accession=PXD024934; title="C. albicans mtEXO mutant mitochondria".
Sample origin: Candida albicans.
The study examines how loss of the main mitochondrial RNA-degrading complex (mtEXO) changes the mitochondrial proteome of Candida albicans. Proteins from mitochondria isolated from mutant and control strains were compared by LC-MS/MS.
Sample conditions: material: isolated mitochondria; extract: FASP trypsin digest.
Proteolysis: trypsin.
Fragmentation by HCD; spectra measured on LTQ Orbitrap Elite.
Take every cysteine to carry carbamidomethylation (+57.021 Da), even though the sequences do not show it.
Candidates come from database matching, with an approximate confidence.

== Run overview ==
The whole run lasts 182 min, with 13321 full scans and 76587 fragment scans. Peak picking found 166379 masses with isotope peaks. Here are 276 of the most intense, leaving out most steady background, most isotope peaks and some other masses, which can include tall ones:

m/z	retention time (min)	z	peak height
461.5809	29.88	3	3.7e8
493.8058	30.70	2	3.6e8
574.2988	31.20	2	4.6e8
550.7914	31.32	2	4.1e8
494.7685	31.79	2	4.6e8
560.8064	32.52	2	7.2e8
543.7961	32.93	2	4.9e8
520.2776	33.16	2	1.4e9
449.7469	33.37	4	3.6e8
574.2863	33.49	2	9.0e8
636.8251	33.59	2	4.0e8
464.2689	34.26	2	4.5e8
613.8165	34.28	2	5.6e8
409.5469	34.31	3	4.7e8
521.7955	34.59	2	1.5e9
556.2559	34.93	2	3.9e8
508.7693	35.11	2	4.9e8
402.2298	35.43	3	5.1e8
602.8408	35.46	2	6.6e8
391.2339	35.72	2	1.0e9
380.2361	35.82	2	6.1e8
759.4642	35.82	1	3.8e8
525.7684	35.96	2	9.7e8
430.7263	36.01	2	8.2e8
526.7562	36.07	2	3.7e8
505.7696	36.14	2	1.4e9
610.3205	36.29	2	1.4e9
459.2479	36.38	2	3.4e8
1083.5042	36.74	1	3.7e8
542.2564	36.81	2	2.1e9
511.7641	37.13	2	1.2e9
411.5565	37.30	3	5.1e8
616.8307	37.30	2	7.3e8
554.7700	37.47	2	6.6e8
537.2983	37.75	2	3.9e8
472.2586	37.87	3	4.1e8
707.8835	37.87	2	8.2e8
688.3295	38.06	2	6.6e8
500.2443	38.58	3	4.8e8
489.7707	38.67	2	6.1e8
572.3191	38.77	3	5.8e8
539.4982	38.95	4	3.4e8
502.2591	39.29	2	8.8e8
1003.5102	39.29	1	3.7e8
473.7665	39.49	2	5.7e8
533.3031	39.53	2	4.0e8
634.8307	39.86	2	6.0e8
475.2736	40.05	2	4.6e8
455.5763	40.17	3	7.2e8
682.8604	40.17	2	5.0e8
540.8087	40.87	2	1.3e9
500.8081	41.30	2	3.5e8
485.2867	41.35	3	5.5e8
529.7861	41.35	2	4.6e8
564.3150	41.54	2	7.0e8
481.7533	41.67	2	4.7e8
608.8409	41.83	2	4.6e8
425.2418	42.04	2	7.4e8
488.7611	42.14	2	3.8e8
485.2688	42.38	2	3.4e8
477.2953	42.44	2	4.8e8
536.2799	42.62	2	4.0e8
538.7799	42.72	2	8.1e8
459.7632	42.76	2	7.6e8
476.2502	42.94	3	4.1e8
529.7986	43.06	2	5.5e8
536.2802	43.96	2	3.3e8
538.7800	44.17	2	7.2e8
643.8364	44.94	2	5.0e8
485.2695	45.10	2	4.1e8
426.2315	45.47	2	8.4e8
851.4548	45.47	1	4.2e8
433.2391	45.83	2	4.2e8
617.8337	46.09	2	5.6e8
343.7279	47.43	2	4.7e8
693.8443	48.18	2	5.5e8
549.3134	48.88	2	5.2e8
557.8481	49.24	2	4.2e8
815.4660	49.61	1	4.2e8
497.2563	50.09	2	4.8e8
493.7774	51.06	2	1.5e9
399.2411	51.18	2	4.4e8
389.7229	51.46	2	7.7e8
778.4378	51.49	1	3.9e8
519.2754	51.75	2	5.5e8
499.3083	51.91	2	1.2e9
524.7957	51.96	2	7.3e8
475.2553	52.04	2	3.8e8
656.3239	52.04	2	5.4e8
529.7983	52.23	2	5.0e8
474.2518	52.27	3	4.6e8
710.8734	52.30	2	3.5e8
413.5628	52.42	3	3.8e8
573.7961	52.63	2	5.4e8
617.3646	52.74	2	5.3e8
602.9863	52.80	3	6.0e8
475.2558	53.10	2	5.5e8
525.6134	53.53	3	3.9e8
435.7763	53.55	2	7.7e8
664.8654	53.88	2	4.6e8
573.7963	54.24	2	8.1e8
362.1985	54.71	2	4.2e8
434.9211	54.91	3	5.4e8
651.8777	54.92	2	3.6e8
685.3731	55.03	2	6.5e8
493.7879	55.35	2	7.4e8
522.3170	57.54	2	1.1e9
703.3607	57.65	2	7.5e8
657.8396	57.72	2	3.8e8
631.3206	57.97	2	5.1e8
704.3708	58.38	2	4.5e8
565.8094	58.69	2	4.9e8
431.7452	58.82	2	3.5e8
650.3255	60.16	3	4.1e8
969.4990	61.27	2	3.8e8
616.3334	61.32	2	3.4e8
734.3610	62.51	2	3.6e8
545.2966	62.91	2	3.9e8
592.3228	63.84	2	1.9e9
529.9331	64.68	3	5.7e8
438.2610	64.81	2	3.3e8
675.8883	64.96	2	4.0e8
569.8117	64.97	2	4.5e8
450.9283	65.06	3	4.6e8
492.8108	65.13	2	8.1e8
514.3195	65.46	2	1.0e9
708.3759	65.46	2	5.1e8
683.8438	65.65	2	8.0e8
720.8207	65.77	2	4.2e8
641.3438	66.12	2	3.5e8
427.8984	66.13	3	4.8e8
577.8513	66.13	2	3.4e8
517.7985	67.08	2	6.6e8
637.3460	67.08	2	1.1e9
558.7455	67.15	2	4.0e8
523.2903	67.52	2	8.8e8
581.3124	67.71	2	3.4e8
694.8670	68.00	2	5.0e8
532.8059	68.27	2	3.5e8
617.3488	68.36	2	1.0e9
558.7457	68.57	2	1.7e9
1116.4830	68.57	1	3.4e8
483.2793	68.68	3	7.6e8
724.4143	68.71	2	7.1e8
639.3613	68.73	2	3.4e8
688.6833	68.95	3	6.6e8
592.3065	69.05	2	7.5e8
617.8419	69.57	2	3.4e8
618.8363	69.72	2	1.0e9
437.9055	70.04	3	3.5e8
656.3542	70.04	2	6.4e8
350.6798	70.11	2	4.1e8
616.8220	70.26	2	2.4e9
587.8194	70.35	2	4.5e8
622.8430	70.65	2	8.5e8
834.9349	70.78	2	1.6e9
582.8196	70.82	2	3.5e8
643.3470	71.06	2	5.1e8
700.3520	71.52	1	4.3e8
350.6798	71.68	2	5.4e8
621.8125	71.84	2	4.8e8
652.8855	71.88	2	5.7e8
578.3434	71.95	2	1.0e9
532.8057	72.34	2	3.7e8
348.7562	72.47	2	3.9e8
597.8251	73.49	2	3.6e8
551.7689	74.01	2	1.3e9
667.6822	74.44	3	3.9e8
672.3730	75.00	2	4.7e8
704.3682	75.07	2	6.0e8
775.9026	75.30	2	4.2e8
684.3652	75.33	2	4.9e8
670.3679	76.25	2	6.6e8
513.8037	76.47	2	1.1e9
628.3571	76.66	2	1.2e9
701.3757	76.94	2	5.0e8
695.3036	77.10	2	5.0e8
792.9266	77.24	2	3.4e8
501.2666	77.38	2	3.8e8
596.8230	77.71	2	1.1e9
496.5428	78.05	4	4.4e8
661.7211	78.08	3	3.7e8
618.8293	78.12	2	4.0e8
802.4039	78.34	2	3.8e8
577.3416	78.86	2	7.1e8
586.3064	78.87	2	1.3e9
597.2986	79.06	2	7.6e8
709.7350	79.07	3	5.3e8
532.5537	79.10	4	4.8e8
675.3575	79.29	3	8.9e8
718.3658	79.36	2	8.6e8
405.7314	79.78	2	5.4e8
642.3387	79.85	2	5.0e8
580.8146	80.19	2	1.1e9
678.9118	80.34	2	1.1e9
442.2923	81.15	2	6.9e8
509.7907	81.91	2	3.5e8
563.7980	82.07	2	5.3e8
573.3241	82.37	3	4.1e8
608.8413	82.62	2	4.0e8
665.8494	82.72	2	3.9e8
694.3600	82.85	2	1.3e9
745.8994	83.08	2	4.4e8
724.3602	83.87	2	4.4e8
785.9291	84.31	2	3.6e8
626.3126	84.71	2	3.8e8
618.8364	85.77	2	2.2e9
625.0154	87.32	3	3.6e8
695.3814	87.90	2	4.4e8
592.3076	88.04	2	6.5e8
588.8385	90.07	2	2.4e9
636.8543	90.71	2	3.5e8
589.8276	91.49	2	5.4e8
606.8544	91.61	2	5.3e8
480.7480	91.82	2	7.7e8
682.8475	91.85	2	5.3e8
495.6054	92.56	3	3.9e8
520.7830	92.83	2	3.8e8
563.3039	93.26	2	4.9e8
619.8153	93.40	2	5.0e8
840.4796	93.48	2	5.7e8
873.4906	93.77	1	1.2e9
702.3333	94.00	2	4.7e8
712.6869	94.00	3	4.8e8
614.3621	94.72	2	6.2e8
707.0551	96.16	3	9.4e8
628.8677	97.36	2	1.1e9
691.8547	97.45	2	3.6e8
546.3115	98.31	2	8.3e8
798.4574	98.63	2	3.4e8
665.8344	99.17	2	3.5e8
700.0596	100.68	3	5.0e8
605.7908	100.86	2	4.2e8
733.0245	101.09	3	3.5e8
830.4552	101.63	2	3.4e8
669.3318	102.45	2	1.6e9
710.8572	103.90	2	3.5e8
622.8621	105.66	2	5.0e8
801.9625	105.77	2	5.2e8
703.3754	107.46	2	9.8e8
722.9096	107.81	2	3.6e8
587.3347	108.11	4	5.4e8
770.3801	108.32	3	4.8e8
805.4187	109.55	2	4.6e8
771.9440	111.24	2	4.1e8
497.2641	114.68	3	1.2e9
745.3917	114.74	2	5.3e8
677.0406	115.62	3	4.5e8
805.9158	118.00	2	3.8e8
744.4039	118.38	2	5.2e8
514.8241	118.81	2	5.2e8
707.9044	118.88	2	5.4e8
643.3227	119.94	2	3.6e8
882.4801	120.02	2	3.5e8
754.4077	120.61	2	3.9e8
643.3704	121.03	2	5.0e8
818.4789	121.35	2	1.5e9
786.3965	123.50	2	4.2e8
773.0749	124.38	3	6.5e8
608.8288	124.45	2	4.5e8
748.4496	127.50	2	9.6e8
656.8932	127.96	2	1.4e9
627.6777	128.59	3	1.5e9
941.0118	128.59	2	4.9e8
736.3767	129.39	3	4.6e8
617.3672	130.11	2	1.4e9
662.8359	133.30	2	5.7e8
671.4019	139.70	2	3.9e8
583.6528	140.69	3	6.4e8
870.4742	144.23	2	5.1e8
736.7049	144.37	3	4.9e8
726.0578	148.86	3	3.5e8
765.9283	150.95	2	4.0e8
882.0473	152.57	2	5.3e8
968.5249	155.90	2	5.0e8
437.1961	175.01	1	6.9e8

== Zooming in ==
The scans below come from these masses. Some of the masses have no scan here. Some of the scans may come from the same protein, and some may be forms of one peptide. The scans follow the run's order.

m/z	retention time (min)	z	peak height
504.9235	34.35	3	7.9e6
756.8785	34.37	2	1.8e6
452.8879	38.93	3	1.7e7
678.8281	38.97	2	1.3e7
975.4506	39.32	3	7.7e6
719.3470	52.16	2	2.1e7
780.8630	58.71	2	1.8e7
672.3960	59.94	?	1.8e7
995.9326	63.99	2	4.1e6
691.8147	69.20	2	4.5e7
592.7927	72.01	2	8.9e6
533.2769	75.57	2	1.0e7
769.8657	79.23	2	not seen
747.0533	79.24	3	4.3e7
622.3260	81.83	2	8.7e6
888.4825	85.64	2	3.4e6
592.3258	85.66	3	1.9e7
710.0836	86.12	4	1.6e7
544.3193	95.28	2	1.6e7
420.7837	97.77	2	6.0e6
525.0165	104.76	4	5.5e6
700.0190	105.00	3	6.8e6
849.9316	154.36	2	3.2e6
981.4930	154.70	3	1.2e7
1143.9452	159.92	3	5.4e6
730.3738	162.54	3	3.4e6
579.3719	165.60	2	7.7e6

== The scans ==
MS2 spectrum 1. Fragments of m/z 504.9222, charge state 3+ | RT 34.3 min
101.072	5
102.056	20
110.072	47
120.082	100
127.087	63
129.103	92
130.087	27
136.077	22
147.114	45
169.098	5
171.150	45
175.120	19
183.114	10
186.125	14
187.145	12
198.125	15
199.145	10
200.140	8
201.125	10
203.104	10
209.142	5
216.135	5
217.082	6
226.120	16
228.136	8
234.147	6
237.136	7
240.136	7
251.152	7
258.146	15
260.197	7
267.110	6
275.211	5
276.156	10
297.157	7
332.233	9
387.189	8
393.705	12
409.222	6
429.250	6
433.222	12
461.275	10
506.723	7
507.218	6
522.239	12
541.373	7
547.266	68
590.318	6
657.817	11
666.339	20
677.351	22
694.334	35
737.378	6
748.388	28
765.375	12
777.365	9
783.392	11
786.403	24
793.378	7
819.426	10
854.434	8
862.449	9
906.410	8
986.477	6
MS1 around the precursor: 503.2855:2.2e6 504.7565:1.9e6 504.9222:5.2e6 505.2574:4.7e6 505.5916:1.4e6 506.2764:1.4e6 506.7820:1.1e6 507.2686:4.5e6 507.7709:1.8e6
Candidate sequences:
1) RFENFAASEEGKK - almost certain, 99%
Annotation: y1 147.114, y2 275.211, y3 332.233, y4 461.275, y5 590.318, y6 677.351, y7 748.388, y8 819.426, b3 433.222, b4 547.266, b5 694.334, b6 765.375, y1-18 129.103, y1-17 130.087, b8-17 906.410, a5 666.339, a6 737.378, E immonium 102.056, F immonium 120.082

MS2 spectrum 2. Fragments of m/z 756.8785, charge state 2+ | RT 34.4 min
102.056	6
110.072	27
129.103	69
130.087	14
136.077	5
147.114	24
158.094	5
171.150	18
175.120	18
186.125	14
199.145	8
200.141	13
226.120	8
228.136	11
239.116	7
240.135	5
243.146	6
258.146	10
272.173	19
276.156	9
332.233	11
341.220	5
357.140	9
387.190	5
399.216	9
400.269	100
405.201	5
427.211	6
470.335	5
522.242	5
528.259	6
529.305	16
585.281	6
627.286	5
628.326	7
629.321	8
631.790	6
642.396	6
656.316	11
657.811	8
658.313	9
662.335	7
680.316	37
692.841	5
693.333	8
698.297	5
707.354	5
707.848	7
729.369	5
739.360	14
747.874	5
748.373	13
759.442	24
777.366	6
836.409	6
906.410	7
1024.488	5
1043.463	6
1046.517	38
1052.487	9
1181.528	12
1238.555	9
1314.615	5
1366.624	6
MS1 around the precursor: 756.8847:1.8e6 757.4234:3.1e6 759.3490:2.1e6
Candidate sequences:
1) RFENFAASEEGKK - highly likely, 90%
Annotation: y1 147.114, y3 332.233, b7 836.409, b9 1052.487, b10 1181.528, b11 1238.555, y1-18 129.103, y1-17 130.087, b8-17 906.410, a9 1024.488, precursor-18(2+) 747.874, E immonium 102.056

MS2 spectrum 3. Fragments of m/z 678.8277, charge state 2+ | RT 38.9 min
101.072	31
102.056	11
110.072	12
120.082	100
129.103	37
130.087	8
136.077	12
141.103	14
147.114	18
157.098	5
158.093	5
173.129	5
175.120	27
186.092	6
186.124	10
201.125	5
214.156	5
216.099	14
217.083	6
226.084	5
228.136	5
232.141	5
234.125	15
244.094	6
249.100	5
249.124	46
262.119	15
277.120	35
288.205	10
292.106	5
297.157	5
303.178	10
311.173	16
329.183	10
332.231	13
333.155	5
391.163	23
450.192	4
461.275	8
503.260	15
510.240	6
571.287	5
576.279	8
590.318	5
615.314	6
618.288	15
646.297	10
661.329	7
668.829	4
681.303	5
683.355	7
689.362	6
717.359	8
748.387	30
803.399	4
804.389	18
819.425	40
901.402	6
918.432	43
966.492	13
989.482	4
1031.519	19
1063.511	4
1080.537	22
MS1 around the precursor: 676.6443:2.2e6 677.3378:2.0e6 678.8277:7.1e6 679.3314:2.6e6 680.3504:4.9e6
Against scan 1, the neutral mass is about 156.10 Da lighter. Recurring here: that scan's y1, y3, y4, y5, y7 and y8. Shifted by that mass: scan 1's b3 to 277.120 (b2 here), b4 to 391.163 (b3 here).
Candidate sequences:
1) FENFAASEEGKK - almost certain, 99%
Annotation: y1 147.114, y3 332.231, y4 461.275, y5 590.318, y7 748.387, y8 819.425, y9 966.492, y10 1080.537, b2 277.120, b3 391.163, y1-18 129.103, y1-17 130.087, y10-17 1063.511, a2 249.124, internal GK 186.124, internal EN-28 216.099, internal SE 217.083, internal EN-18 226.084, internal NF-28 234.125, internal EN 244.094, internal NF 262.119, internal NFA 333.155, E immonium 102.056, F immonium 120.082

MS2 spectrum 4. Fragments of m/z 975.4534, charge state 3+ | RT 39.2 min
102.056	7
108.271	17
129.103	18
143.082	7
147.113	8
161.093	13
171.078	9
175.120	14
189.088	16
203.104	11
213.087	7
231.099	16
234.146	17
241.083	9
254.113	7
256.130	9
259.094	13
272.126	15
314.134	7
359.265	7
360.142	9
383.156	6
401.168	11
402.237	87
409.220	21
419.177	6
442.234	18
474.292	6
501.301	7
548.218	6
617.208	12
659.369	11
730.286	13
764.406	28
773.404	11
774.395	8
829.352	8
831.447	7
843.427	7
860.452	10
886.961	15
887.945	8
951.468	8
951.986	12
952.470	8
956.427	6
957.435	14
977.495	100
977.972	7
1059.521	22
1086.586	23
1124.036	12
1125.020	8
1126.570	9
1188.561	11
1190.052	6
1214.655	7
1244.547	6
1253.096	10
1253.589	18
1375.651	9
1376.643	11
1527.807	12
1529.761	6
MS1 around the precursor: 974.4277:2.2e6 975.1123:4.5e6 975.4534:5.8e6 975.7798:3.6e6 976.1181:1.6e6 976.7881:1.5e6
Candidate sequences:
1) TSTEEEESEESGTPTDKPSATAGTVPASK picked at isotope +1 - almost certain, 99%
Annotation: y1 147.113, y2 234.146, y4 402.237, y5 501.301, y7 659.369, y9 831.447, y12 1086.586, y13 1214.655, y16 1527.807, y16(2+) 764.406, y18(2+) 843.427, y19(2+) 886.961, y20(2+) 951.468, y22(2+) 1059.521, y23(2+) 1124.036, y24(2+) 1188.561, y25(2+) 1253.096, b2 189.088, b4 419.177, b5 548.218, y1-18 129.103, y25-17(2+) 1244.547, b2-18 171.078, b3-18 272.126, b4-18 401.168, a2 161.093, internal TE-28 203.104, internal TE-18 213.087, internal TE 231.099, internal EE-18 241.083, internal GTP 256.130, internal EE 259.094, internal PTD 314.134, internal TEE 360.142, internal PTDK 442.234, E immonium 102.056, y25(2+) isotope 1253.589

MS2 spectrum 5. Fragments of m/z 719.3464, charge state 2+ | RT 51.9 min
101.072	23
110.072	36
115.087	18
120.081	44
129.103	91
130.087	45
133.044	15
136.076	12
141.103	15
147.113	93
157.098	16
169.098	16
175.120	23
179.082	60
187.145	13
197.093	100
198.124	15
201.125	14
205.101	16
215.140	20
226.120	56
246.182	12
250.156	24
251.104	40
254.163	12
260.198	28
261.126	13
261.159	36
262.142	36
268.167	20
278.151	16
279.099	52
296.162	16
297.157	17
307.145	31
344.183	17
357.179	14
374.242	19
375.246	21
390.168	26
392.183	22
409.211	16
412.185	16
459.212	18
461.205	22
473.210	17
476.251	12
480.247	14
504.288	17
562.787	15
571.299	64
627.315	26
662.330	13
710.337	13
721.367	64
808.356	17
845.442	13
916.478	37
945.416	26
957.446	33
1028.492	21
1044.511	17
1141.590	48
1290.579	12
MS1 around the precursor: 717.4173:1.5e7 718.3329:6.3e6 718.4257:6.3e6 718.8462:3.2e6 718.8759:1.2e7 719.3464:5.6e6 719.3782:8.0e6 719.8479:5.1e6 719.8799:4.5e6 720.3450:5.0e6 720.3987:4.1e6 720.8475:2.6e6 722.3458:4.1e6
Candidate sequences:
1) TMQNSTIWSQNK - about even, 60%
2) RPFPETNDAFDK picked at isotope +1 - less likely, 20%
3) none of these - less likely, 20%
Annotation (first sequence): y1 147.113, y2 261.159, y4 476.251, y5 662.330, y1-18 129.103, y1-17 130.087, y4-17 459.212, b8-17 945.416, a2 205.101, precursor-18(2+) 710.337, Q immonium 101.072

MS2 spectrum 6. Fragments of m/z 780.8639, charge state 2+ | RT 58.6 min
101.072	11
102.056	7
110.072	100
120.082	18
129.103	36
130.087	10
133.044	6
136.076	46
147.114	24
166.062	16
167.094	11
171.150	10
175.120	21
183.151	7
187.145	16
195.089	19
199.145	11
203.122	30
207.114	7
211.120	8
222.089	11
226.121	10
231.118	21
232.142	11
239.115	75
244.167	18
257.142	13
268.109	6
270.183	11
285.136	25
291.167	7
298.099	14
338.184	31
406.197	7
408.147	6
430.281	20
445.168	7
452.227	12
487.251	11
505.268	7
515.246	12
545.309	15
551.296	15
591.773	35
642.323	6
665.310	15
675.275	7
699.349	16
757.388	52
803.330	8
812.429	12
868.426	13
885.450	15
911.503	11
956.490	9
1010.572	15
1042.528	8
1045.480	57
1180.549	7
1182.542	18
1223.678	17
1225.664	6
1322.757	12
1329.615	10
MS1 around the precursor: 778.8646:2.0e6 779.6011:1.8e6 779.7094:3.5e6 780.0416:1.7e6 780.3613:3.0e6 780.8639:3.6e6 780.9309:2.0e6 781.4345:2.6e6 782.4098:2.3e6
Candidate sequences:
1) MVFHCQPDDVVGR picked at isotope +1 - almost certain, 99%
Annotation: y1 175.120, y2 232.142, y4 430.281, y5 545.309, y7 757.388, y8 885.450, y9 1045.480, y10 1182.542, y10(2+) 591.773, y11 1329.615, y11(2+) 665.310, b2 231.118, b4 515.246, b5 675.275, b6 803.330, y6-18 642.323, y8-17 868.426, a2 203.122, a4 487.251, internal VV-28 171.150, internal VV 199.145, internal QP 226.121, internal FH-28 257.142, internal FH 285.136, internal HC 298.099, internal FHC 445.168, Q immonium 101.072, H immonium 110.072, F immonium 120.082, C(cam) immonium 133.044

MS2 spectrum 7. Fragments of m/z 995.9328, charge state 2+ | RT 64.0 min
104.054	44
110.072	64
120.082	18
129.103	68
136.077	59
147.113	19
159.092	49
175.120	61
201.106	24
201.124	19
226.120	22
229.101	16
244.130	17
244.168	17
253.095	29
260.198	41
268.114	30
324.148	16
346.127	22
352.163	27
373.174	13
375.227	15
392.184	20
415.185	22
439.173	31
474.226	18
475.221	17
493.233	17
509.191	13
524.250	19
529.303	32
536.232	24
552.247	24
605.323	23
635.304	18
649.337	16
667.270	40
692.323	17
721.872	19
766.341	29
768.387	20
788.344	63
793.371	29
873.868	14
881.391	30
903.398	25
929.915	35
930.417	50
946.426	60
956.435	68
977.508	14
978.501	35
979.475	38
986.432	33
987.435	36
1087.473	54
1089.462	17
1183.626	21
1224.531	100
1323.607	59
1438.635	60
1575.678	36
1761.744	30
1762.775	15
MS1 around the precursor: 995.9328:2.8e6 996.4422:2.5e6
Candidate sequences:
1) MPWHDVHMYTCGQTAR picked at isotope +1 - almost certain, 99%
Annotation: y1 175.120, y6 692.323, y7 793.371, y8 956.435, y9 1087.473, y10 1224.531, y11 1323.607, y12 1438.635, y13 1575.678, y13(2+) 788.344, y14(2+) 881.391, y15(2+) 929.915, b2 229.101, b3 415.185, b4 552.247, b5 667.270, b6 766.341, b7 903.398, a2 201.106, a4 524.250, precursor-18(2+) 986.432, internal HD 253.095, internal WH 324.148, internal HDV 352.163, internal WHD 439.173, internal PWHD 536.232, M immonium 104.054, H immonium 110.072, Y immonium 136.077, W immonium 159.092, y15(2+) isotope 930.417

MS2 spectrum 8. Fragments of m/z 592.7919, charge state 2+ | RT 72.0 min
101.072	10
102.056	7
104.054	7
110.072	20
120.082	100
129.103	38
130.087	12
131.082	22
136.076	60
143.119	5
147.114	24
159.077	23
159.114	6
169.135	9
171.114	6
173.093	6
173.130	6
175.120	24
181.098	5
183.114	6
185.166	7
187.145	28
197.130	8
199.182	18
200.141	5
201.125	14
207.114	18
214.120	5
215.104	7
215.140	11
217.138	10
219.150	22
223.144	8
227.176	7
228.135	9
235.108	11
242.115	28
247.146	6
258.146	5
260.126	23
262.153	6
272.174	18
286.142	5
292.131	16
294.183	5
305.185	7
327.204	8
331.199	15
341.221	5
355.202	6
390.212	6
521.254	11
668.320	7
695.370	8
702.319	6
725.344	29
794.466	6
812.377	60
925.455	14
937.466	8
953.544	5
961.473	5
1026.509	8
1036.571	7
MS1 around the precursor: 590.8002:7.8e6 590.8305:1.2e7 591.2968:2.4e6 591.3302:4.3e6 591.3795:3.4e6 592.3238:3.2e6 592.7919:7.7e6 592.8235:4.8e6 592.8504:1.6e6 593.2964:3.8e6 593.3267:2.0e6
Candidate sequences:
1) SATLSGFMQSR - almost certain, 99%
Annotation: y1 175.120, y2 262.153, y3 390.212, y4 521.254, y5 668.320, y6 725.344, y7 812.377, y8 925.455, y9 1026.509, b2 159.077, b3 260.126, b3-18 242.115, b4-18 355.202, a2 131.082, internal AT 173.093, internal LS-28 173.130, internal LS-18 183.114, internal TL-28 187.145, internal TL-18 197.130, internal LS 201.125, internal TL 215.140, internal LSG 258.146, internal SGF 292.131, Q immonium 101.072, M immonium 104.054, F immonium 120.082

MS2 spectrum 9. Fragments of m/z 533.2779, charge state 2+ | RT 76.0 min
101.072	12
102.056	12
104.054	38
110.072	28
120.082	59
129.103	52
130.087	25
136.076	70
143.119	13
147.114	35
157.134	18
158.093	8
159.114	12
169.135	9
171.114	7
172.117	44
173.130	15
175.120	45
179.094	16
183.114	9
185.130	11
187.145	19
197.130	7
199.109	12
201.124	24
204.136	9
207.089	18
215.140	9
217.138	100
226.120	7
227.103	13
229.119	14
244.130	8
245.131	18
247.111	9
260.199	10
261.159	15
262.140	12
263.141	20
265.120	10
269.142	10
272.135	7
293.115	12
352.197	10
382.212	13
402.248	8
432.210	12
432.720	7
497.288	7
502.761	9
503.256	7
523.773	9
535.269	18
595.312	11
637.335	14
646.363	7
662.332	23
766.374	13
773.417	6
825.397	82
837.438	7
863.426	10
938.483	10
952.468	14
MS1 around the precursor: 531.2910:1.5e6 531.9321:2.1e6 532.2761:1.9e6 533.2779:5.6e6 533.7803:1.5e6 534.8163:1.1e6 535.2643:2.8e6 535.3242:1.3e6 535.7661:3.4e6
Candidate sequences:
1) IDLEYGIDK - almost certain, 99%
Annotation: y1 147.114, y2 262.140, y5 595.312, y7 837.438, y8 952.468, b2 229.119, y1-18 129.103, y1-17 130.087, y2-18 244.130, a2 201.124, E immonium 102.056, Y immonium 136.076

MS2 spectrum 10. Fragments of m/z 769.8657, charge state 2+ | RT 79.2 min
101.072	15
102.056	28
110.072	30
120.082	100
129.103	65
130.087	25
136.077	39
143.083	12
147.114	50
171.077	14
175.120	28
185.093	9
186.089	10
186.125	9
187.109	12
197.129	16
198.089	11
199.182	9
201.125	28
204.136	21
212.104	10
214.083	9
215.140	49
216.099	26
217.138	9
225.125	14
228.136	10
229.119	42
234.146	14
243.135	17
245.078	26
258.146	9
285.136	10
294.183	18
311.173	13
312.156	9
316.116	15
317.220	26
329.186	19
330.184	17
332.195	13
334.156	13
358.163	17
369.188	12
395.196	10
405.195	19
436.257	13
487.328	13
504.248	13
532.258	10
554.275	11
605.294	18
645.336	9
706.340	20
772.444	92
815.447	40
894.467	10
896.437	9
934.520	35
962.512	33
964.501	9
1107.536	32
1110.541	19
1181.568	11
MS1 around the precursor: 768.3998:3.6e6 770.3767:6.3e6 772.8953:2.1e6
Candidate sequences:
1) IDEASEDEYGLLGK - almost certain, 99%
Annotation: y1 147.114, y2 204.136, y3 317.220, y5 487.328, y8 894.467, y10 1110.541, y11 1181.568, b2 229.119, b3 358.163, y1-18 129.103, y1-17 130.087, y2-18 186.125, y2-17 187.109, a2 201.125, internal DEA 316.116, E immonium 102.056, Y immonium 136.077

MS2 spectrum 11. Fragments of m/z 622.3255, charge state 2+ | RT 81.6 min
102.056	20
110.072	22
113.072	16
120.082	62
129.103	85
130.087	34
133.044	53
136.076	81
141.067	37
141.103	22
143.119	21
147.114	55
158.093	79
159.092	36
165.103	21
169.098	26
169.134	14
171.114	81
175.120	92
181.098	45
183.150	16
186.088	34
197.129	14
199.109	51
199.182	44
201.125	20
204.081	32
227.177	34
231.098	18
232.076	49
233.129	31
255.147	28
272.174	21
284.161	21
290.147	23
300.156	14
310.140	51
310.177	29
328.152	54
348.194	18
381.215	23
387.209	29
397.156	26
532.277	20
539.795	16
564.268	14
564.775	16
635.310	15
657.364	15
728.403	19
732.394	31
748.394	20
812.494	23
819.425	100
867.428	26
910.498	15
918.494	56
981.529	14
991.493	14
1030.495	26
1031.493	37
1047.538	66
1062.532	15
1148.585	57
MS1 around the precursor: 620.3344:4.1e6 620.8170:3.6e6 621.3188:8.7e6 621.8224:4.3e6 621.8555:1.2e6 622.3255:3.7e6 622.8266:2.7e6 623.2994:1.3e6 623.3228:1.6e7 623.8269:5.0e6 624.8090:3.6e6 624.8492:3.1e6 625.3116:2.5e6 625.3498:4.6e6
Candidate sequences:
1) NATDLAYLAYK picked at isotope +1 - highly likely, 90%
Annotation: y1 147.114, y2 310.177, y3 381.215, y5 657.364, y6 728.403, b2 186.088, y1-18 129.103, y1-17 130.087, a2 158.093, Y immonium 136.076

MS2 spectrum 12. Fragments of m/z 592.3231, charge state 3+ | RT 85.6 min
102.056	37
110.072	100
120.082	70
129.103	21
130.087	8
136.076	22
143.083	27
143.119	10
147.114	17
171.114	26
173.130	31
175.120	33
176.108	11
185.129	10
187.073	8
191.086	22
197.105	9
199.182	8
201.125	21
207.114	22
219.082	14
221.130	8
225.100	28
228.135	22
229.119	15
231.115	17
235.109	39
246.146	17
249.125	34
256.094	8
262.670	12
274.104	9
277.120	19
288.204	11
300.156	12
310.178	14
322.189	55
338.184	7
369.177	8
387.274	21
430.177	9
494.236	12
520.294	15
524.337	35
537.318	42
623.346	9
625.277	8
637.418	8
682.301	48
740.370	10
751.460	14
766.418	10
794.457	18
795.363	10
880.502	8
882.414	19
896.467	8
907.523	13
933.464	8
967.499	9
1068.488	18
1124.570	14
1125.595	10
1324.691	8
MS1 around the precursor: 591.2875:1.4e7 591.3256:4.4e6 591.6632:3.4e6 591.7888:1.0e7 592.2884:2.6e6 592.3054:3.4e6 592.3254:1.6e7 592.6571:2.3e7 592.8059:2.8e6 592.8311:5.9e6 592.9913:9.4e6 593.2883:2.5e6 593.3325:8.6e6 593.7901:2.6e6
Candidate sequences:
1) HSILSLDEENIHVIR - almost certain, 99%
Annotation: y1 175.120, y2 288.204, y3 387.274, y4 524.337, y4(2+) 262.670, y5 637.418, y6 751.460, y7 880.502, y9 1124.570, y11 1324.691, b2 225.100, b3 338.184, b7 766.418, b5-18 520.294, a2 197.105, E immonium 102.056, H immonium 110.072
Probable second peptide in the scan: LGESLGMGDFR, charge 2, m/z 591.29; its peaks: b2 171.114, b3 300.156, y2 322.189, y4 494.236, y5 625.277, y6 682.301, y8 882.414, y10 1068.488

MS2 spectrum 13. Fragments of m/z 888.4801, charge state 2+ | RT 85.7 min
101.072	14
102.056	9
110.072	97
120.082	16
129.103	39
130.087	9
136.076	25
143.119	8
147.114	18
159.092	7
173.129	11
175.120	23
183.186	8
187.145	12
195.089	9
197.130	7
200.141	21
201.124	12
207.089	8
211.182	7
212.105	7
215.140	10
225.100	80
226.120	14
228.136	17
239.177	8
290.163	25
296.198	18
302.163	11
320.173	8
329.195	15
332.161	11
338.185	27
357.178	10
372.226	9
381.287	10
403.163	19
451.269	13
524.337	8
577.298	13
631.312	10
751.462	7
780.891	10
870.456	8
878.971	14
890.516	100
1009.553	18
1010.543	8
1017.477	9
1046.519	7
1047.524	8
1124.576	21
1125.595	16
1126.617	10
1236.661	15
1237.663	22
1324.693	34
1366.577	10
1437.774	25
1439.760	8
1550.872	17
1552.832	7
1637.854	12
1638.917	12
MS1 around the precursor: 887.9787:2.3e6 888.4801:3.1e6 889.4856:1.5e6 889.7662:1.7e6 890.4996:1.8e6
Candidate sequences:
1) HSILSLDEENIHVIR picked at isotope +1 - almost certain, 99%
Annotation: y1 175.120, y4 524.337, y6 751.462, y8 1009.553, y9 1124.576, y10 1237.663, y11 1324.693, y12 1437.774, y13 1550.872, b2 225.100, b3 338.185, b4 451.269, b2-18 207.089, b3-18 320.173, precursor-18(2+) 878.971, internal ENI 357.178, E immonium 102.056, H immonium 110.072

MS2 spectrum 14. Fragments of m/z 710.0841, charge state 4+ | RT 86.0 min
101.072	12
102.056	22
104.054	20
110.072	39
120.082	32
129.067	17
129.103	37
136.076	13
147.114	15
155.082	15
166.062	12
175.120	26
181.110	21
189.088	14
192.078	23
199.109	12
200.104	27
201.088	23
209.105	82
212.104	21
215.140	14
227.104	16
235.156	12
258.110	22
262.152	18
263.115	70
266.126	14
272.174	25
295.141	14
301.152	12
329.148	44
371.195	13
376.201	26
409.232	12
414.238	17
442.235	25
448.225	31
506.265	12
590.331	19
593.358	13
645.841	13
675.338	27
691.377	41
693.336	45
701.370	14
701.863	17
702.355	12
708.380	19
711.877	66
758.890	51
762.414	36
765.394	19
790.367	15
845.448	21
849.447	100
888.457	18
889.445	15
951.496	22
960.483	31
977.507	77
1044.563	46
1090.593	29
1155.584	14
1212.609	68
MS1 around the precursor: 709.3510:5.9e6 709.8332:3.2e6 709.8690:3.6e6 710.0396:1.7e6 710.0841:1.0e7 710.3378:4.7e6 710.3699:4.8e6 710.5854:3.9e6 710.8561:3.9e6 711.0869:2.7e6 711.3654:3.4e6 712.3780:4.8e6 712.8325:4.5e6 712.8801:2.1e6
Candidate sequences:
1) STSTNQEMPNTEPEFANLHDALHPR picked at isotope +1 - highly likely, 85%
2) none of these - less likely, 15%
Annotation: y1 175.120, y2 272.174, y3 409.232, y5 593.358, y6 708.380, y7 845.448, y11(2+) 645.841, y13(2+) 758.890, y13(3+) 506.265, b2 189.088, y12-18(2+) 701.370, y12-17(2+) 701.863, b3-18 258.110, Q immonium 101.072, E immonium 102.056, M immonium 104.054, H immonium 110.072, F immonium 120.082

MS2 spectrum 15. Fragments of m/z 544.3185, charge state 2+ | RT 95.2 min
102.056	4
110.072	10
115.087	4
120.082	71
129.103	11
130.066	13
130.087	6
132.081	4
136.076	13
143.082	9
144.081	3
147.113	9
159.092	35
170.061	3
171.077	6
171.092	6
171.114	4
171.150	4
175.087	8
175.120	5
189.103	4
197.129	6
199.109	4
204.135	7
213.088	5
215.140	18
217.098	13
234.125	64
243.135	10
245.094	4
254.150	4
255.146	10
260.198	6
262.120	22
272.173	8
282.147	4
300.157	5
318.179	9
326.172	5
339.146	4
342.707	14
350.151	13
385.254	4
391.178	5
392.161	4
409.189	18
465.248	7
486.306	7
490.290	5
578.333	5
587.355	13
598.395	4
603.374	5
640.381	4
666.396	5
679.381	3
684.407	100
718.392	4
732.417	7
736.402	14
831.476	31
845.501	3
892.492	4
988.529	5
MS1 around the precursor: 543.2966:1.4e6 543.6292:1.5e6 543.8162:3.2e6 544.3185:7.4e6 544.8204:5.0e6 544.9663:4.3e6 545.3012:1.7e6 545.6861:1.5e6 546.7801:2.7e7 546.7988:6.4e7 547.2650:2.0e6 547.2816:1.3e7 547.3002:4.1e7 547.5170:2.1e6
Candidate sequences:
1) ELIEITELK - highly likely, 90%
Annotation: y1 147.113, y2 260.198, y4 490.290, y5 603.374, y6 732.417, y7 845.501, b2 243.135, y1-18 129.103, y1-17 130.087, a1 102.056, a2 215.140

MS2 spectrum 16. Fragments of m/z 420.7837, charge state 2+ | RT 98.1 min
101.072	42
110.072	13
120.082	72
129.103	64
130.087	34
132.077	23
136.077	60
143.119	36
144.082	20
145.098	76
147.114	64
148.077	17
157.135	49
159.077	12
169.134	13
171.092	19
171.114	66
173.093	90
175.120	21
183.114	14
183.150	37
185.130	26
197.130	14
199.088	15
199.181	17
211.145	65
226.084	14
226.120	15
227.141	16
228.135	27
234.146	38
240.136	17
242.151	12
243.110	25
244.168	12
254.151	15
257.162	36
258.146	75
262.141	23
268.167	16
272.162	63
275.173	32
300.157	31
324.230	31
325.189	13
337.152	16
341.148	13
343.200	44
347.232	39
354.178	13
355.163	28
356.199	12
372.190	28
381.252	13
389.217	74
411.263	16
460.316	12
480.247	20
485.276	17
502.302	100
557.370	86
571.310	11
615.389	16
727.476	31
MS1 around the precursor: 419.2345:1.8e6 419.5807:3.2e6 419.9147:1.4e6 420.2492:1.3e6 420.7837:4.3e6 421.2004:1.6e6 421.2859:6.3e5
Candidate sequences:
1) LGLPLLSK - almost certain, 99%
Annotation: y1 147.114, y2 234.146, y3 347.232, y4 460.316, y5 557.370, y7 727.476, b2 171.114, b4 381.252, y1-18 129.103, y1-17 130.087, a2 143.119, internal GLP 268.167, internal LPL 324.230, internal PLLS 411.263
Probable second peptide in the scan: TAVALDAILNQK, charge 3, m/z 419.58; its peaks: b2 173.093, b3 272.162, y2 275.173, b4 343.200, y3 389.217, y4 502.302, b6 571.310, y5 615.389

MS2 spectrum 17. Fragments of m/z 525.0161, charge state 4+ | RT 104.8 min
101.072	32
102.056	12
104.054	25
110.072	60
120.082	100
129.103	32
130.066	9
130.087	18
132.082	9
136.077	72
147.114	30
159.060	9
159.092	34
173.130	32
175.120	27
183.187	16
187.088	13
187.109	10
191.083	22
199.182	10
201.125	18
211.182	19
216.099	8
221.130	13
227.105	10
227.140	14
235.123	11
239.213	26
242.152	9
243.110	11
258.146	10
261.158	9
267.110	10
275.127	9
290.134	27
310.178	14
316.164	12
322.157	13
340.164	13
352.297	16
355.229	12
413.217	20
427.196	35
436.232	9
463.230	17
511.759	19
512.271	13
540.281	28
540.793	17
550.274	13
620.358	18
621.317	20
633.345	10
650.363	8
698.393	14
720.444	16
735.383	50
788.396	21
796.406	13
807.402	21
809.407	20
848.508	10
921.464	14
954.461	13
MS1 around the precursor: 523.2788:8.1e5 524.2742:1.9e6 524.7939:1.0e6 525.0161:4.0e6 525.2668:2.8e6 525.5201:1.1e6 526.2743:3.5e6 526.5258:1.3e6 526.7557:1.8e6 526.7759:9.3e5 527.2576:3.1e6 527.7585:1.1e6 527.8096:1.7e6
Candidate sequences:
1) SPNQLLQNTFFWAHHEK - almost certain, 99%
Annotation: y1 147.114, y3 413.217, y4 550.274, y5 621.317, y6 807.402, y7 954.461, b4 427.196, b5 540.281, y1-18 129.103, y1-17 130.087, y2-18 258.146, y2-17(2+) 130.066, internal PNQ 340.164, Q immonium 101.072, E immonium 102.056, H immonium 110.072, F immonium 120.082, W immonium 159.092

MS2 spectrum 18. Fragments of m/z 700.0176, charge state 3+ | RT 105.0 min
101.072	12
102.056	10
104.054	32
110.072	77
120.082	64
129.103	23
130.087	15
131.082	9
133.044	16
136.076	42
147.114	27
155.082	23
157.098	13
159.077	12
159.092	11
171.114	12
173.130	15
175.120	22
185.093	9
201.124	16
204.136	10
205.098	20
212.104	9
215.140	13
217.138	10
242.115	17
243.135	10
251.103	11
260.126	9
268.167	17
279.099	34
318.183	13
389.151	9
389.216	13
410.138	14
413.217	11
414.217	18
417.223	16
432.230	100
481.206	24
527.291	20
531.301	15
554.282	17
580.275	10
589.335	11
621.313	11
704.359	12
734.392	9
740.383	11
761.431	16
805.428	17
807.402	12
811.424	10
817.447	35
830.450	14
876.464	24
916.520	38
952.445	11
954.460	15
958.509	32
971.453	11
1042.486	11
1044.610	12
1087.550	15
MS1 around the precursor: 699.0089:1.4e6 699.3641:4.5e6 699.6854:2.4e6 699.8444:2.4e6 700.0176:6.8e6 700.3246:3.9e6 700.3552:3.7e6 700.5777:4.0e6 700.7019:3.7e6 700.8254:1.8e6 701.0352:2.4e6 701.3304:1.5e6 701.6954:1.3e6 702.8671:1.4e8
Candidate sequences:
1) SPNQLLQNTFFWAHHEK picked at isotope +1 - more likely than not, 70%
2) none of these - less likely, 30%
Annotation: y1 147.114, y3 413.217, y5 621.313, y6 807.402, y7 954.460, b2 185.093, y1-18 129.103, y1-17 130.087, a2 157.098, Q immonium 101.072, E immonium 102.056, H immonium 110.072, F immonium 120.082, W immonium 159.092

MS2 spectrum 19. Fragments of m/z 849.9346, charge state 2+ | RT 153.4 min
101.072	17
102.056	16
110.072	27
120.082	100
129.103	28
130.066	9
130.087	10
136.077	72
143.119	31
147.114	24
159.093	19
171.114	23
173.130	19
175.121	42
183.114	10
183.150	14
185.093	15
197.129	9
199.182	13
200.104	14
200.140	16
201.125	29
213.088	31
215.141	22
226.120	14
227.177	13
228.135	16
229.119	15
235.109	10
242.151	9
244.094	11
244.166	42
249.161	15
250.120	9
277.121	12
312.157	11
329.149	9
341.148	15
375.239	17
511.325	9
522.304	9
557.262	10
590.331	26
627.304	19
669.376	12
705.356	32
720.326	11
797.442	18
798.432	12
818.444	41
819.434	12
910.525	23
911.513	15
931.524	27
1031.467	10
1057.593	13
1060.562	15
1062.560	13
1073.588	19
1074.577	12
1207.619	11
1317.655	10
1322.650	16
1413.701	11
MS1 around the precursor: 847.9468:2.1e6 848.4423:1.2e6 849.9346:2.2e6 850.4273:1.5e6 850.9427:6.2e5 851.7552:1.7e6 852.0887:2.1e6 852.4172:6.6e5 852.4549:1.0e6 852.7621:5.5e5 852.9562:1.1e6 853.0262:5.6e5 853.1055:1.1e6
Candidate sequences:
1) GIDPDQYIQFFSLR - almost certain, 99%
Annotation: y1 175.121, y3 375.239, y4 522.304, y5 669.376, y6 797.442, y7 910.525, y8 1073.588, b2 171.114, a2 143.119, internal PDQ 341.148, Q immonium 101.072, F immonium 120.082, Y immonium 136.077

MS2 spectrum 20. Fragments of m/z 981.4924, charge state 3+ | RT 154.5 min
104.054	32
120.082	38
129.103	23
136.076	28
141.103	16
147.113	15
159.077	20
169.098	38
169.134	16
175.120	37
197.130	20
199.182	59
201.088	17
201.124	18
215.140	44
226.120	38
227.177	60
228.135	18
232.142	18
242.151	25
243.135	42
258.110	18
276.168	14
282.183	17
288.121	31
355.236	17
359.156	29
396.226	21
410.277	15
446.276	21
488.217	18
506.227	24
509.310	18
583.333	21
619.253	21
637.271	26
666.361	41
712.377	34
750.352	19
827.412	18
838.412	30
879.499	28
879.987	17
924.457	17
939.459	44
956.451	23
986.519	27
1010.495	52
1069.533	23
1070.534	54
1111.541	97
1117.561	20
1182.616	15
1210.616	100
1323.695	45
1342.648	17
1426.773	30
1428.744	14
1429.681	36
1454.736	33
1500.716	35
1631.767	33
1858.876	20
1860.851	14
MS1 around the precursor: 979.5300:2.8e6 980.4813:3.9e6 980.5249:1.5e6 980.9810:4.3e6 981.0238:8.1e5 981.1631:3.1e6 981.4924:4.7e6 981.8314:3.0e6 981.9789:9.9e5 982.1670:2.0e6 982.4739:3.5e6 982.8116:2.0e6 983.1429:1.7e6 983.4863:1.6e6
Candidate sequences:
1) LLAGMSTGAPAINLMASCLLEDEHGITR picked at isotope +1 - almost certain, 98%
Annotation: y1 175.120, y2 276.168, y4 446.276, y5 583.333, y6 712.377, y7 827.412, y8 956.451, y9 1069.533, y10 1182.616, y11 1342.648, y12 1429.681, y13 1500.716, y14 1631.767, y16 1858.876, y19(2+) 1070.534, b2 227.177, b4 355.236, a2 199.182, internal GAP 226.120, internal LAG 242.151, internal PAI 282.183, internal PAIN 396.226, internal PAINL 509.310, M immonium 104.054

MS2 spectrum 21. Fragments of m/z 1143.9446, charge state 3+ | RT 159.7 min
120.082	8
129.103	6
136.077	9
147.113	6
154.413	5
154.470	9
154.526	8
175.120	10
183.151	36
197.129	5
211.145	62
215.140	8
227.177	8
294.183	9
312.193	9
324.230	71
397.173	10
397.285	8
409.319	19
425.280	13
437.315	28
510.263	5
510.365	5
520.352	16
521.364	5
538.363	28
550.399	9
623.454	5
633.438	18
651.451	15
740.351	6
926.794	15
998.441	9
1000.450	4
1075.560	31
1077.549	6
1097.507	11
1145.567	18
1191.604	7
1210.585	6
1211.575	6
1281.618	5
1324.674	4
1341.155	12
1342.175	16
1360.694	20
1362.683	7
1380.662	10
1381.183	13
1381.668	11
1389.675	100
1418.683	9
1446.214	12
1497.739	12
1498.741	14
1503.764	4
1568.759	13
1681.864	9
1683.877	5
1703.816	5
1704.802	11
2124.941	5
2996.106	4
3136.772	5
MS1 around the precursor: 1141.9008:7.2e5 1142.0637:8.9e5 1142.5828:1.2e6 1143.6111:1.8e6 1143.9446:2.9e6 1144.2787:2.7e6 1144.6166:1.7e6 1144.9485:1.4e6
Candidate sequences:
1) LTPLLLPPSDLTEEEVLAHGLDGTCEVQLLR picked at isotope +1 - highly likely, 90%
Annotation: y1 175.120, y9 1075.560, y12 1360.694, y13 1497.739, y14 1568.759, y15 1681.864, y21(2+) 1191.604, y24(2+) 1341.155, y25(2+) 1389.675, y26(2+) 1446.214, b2 215.140, b3 312.193, b4 425.280, b5 538.363, b6 651.451, y25-18(2+) 1380.662, y25-17(2+) 1381.183, b2-18 197.129, b3-18 294.183, b5-18 520.352, b6-18 633.438, a4 397.285, a5 510.365, a6 623.454, internal PL-28 183.151, internal PL 211.145, internal LL 227.177, internal PLL 324.230, internal PPSD 397.173, internal PLLL 437.315, y13 isotope 1498.741

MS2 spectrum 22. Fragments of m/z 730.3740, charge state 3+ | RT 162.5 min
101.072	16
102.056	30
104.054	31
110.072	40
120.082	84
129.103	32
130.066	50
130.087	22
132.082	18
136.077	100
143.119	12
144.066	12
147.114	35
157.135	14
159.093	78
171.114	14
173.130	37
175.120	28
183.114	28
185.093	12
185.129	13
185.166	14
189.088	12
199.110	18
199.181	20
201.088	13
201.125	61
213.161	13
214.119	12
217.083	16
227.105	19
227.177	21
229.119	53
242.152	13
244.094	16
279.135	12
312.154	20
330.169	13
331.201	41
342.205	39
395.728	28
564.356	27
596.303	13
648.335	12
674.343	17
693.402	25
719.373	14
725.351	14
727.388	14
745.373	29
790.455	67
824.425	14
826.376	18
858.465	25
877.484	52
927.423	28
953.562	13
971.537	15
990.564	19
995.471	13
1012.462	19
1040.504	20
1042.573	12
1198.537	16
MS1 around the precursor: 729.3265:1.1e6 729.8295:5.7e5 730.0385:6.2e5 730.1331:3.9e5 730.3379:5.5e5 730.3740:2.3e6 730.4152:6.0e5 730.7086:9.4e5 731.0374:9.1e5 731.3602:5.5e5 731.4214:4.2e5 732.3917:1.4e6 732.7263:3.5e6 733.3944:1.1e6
Candidate sequences:
1) DTIMIHDWWLSPELYLR picked at isotope +1 - almost certain, 99%
Annotation: y1 175.120, y4 564.356, y5 693.402, y6 790.455, y6(2+) 395.728, y7 877.484, y8 990.564, b2 217.083, b3 330.169, b7 826.376, b8 1012.462, b9 1198.537, b3-18 312.154, a2 189.088, E immonium 102.056, M immonium 104.054, H immonium 110.072, Y immonium 136.077, W immonium 159.093

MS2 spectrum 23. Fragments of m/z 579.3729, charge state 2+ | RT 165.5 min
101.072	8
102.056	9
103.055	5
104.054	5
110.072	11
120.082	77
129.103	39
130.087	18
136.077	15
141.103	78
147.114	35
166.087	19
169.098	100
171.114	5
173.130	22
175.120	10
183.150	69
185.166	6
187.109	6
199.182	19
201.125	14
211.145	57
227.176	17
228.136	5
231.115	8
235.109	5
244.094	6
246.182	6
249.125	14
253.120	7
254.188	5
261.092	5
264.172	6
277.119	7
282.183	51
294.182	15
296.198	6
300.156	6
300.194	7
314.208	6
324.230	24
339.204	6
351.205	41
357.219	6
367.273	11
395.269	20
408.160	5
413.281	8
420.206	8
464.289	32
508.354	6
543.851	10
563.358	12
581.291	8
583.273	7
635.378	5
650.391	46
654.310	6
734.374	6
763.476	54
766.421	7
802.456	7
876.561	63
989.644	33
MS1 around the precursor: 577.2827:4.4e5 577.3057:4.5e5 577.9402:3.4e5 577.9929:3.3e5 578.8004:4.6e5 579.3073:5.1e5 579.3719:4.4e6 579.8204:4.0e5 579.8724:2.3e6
Candidate sequences:
1) APLLLSVLGFK - almost certain, 99%
Annotation: y1 147.114, y2 294.182, y3 351.205, y4 464.289, y5 563.358, y6 650.391, y7 763.476, y8 876.561, y9 989.644, y10(2+) 543.851, b2 169.098, b3 282.183, b4 395.269, b5 508.354, y1-18 129.103, y1-17 130.087, b3-18 264.172, a2 141.103, a3 254.188, a4 367.273, internal LG 171.114, internal LS-28 173.130, internal PL-28 183.150, internal SV 187.109, internal LL-28 199.182, internal LS 201.125, internal PL 211.145, internal LL 227.176, internal LLS-18 296.198, internal LSV 300.194, internal LLS 314.208, internal PLL 324.230, internal LLSV 413.281, F immonium 120.082

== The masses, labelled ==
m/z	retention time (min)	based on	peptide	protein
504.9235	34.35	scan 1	RFENFAASEEGKK	PLD1
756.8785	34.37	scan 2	RFENFAASEEGKK	PLD1
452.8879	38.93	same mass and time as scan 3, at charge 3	FENFAASEEGKK	PLD1
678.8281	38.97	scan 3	FENFAASEEGKK	PLD1
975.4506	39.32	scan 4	TSTEEEESEESGTPTDKPSATAGTVPASK picked at isotope +1	PLD1
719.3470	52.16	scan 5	TMQNSTIWSQNK (uncertain)	PLD1, if the peptide is right
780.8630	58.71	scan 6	MVFHCQPDDVVGR picked at isotope +1	PLD1
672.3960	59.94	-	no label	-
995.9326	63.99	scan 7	MPWHDVHMYTCGQTAR picked at isotope +1	PLD1
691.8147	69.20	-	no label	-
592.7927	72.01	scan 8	SATLSGFMQSR	PLD1
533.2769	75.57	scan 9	IDLEYGIDK	PLD1
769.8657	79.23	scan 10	IDEASEDEYGLLGK	PLD1
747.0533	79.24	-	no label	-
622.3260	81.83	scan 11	NATDLAYLAYK picked at isotope +1	PLD1
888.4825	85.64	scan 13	HSILSLDEENIHVIR picked at isotope +1	PLD1
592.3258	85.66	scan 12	HSILSLDEENIHVIR	PLD1
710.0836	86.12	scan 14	STSTNQEMPNTEPEFANLHDALHPR picked at isotope +1	PLD1
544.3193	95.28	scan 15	ELIEITELK	PLD1
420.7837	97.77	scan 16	LGLPLLSK	PLD1
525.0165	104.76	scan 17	SPNQLLQNTFFWAHHEK	PLD1
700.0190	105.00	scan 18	SPNQLLQNTFFWAHHEK picked at isotope +1 (uncertain)	PLD1, if the peptide is right
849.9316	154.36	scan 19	GIDPDQYIQFFSLR	PLD1
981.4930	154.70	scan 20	LLAGMSTGAPAINLMASCLLEDEHGITR picked at isotope +1	PLD1
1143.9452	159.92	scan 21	LTPLLLPPSDLTEEEVLAHGLDGTCEVQLLR picked at isotope +1	PLD1
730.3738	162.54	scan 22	DTIMIHDWWLSPELYLR picked at isotope +1	PLD1
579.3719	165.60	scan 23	APLLLSVLGFK	PLD1

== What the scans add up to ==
- Scans 1, 2, 3, 4, 6, 7, 8, 9, 10, 11, 12, 13, 14, 15, 16, 17, 19, 20, 21, 22 and 23: 19 peptides of Phospholipase (PLD1, A0A1D8PF62). These scans cover residues 161-171, 176-200, 251-289, 306-314, 324-334, 446-454, 664-680, 726-757, 845-860, 882-912, 1033-1046, 1149-1161, 1374-1381, 1475-1487, 1542-1555 and 1614-1642 of its 1710 residues. Scans 5 and 18 may belong here too.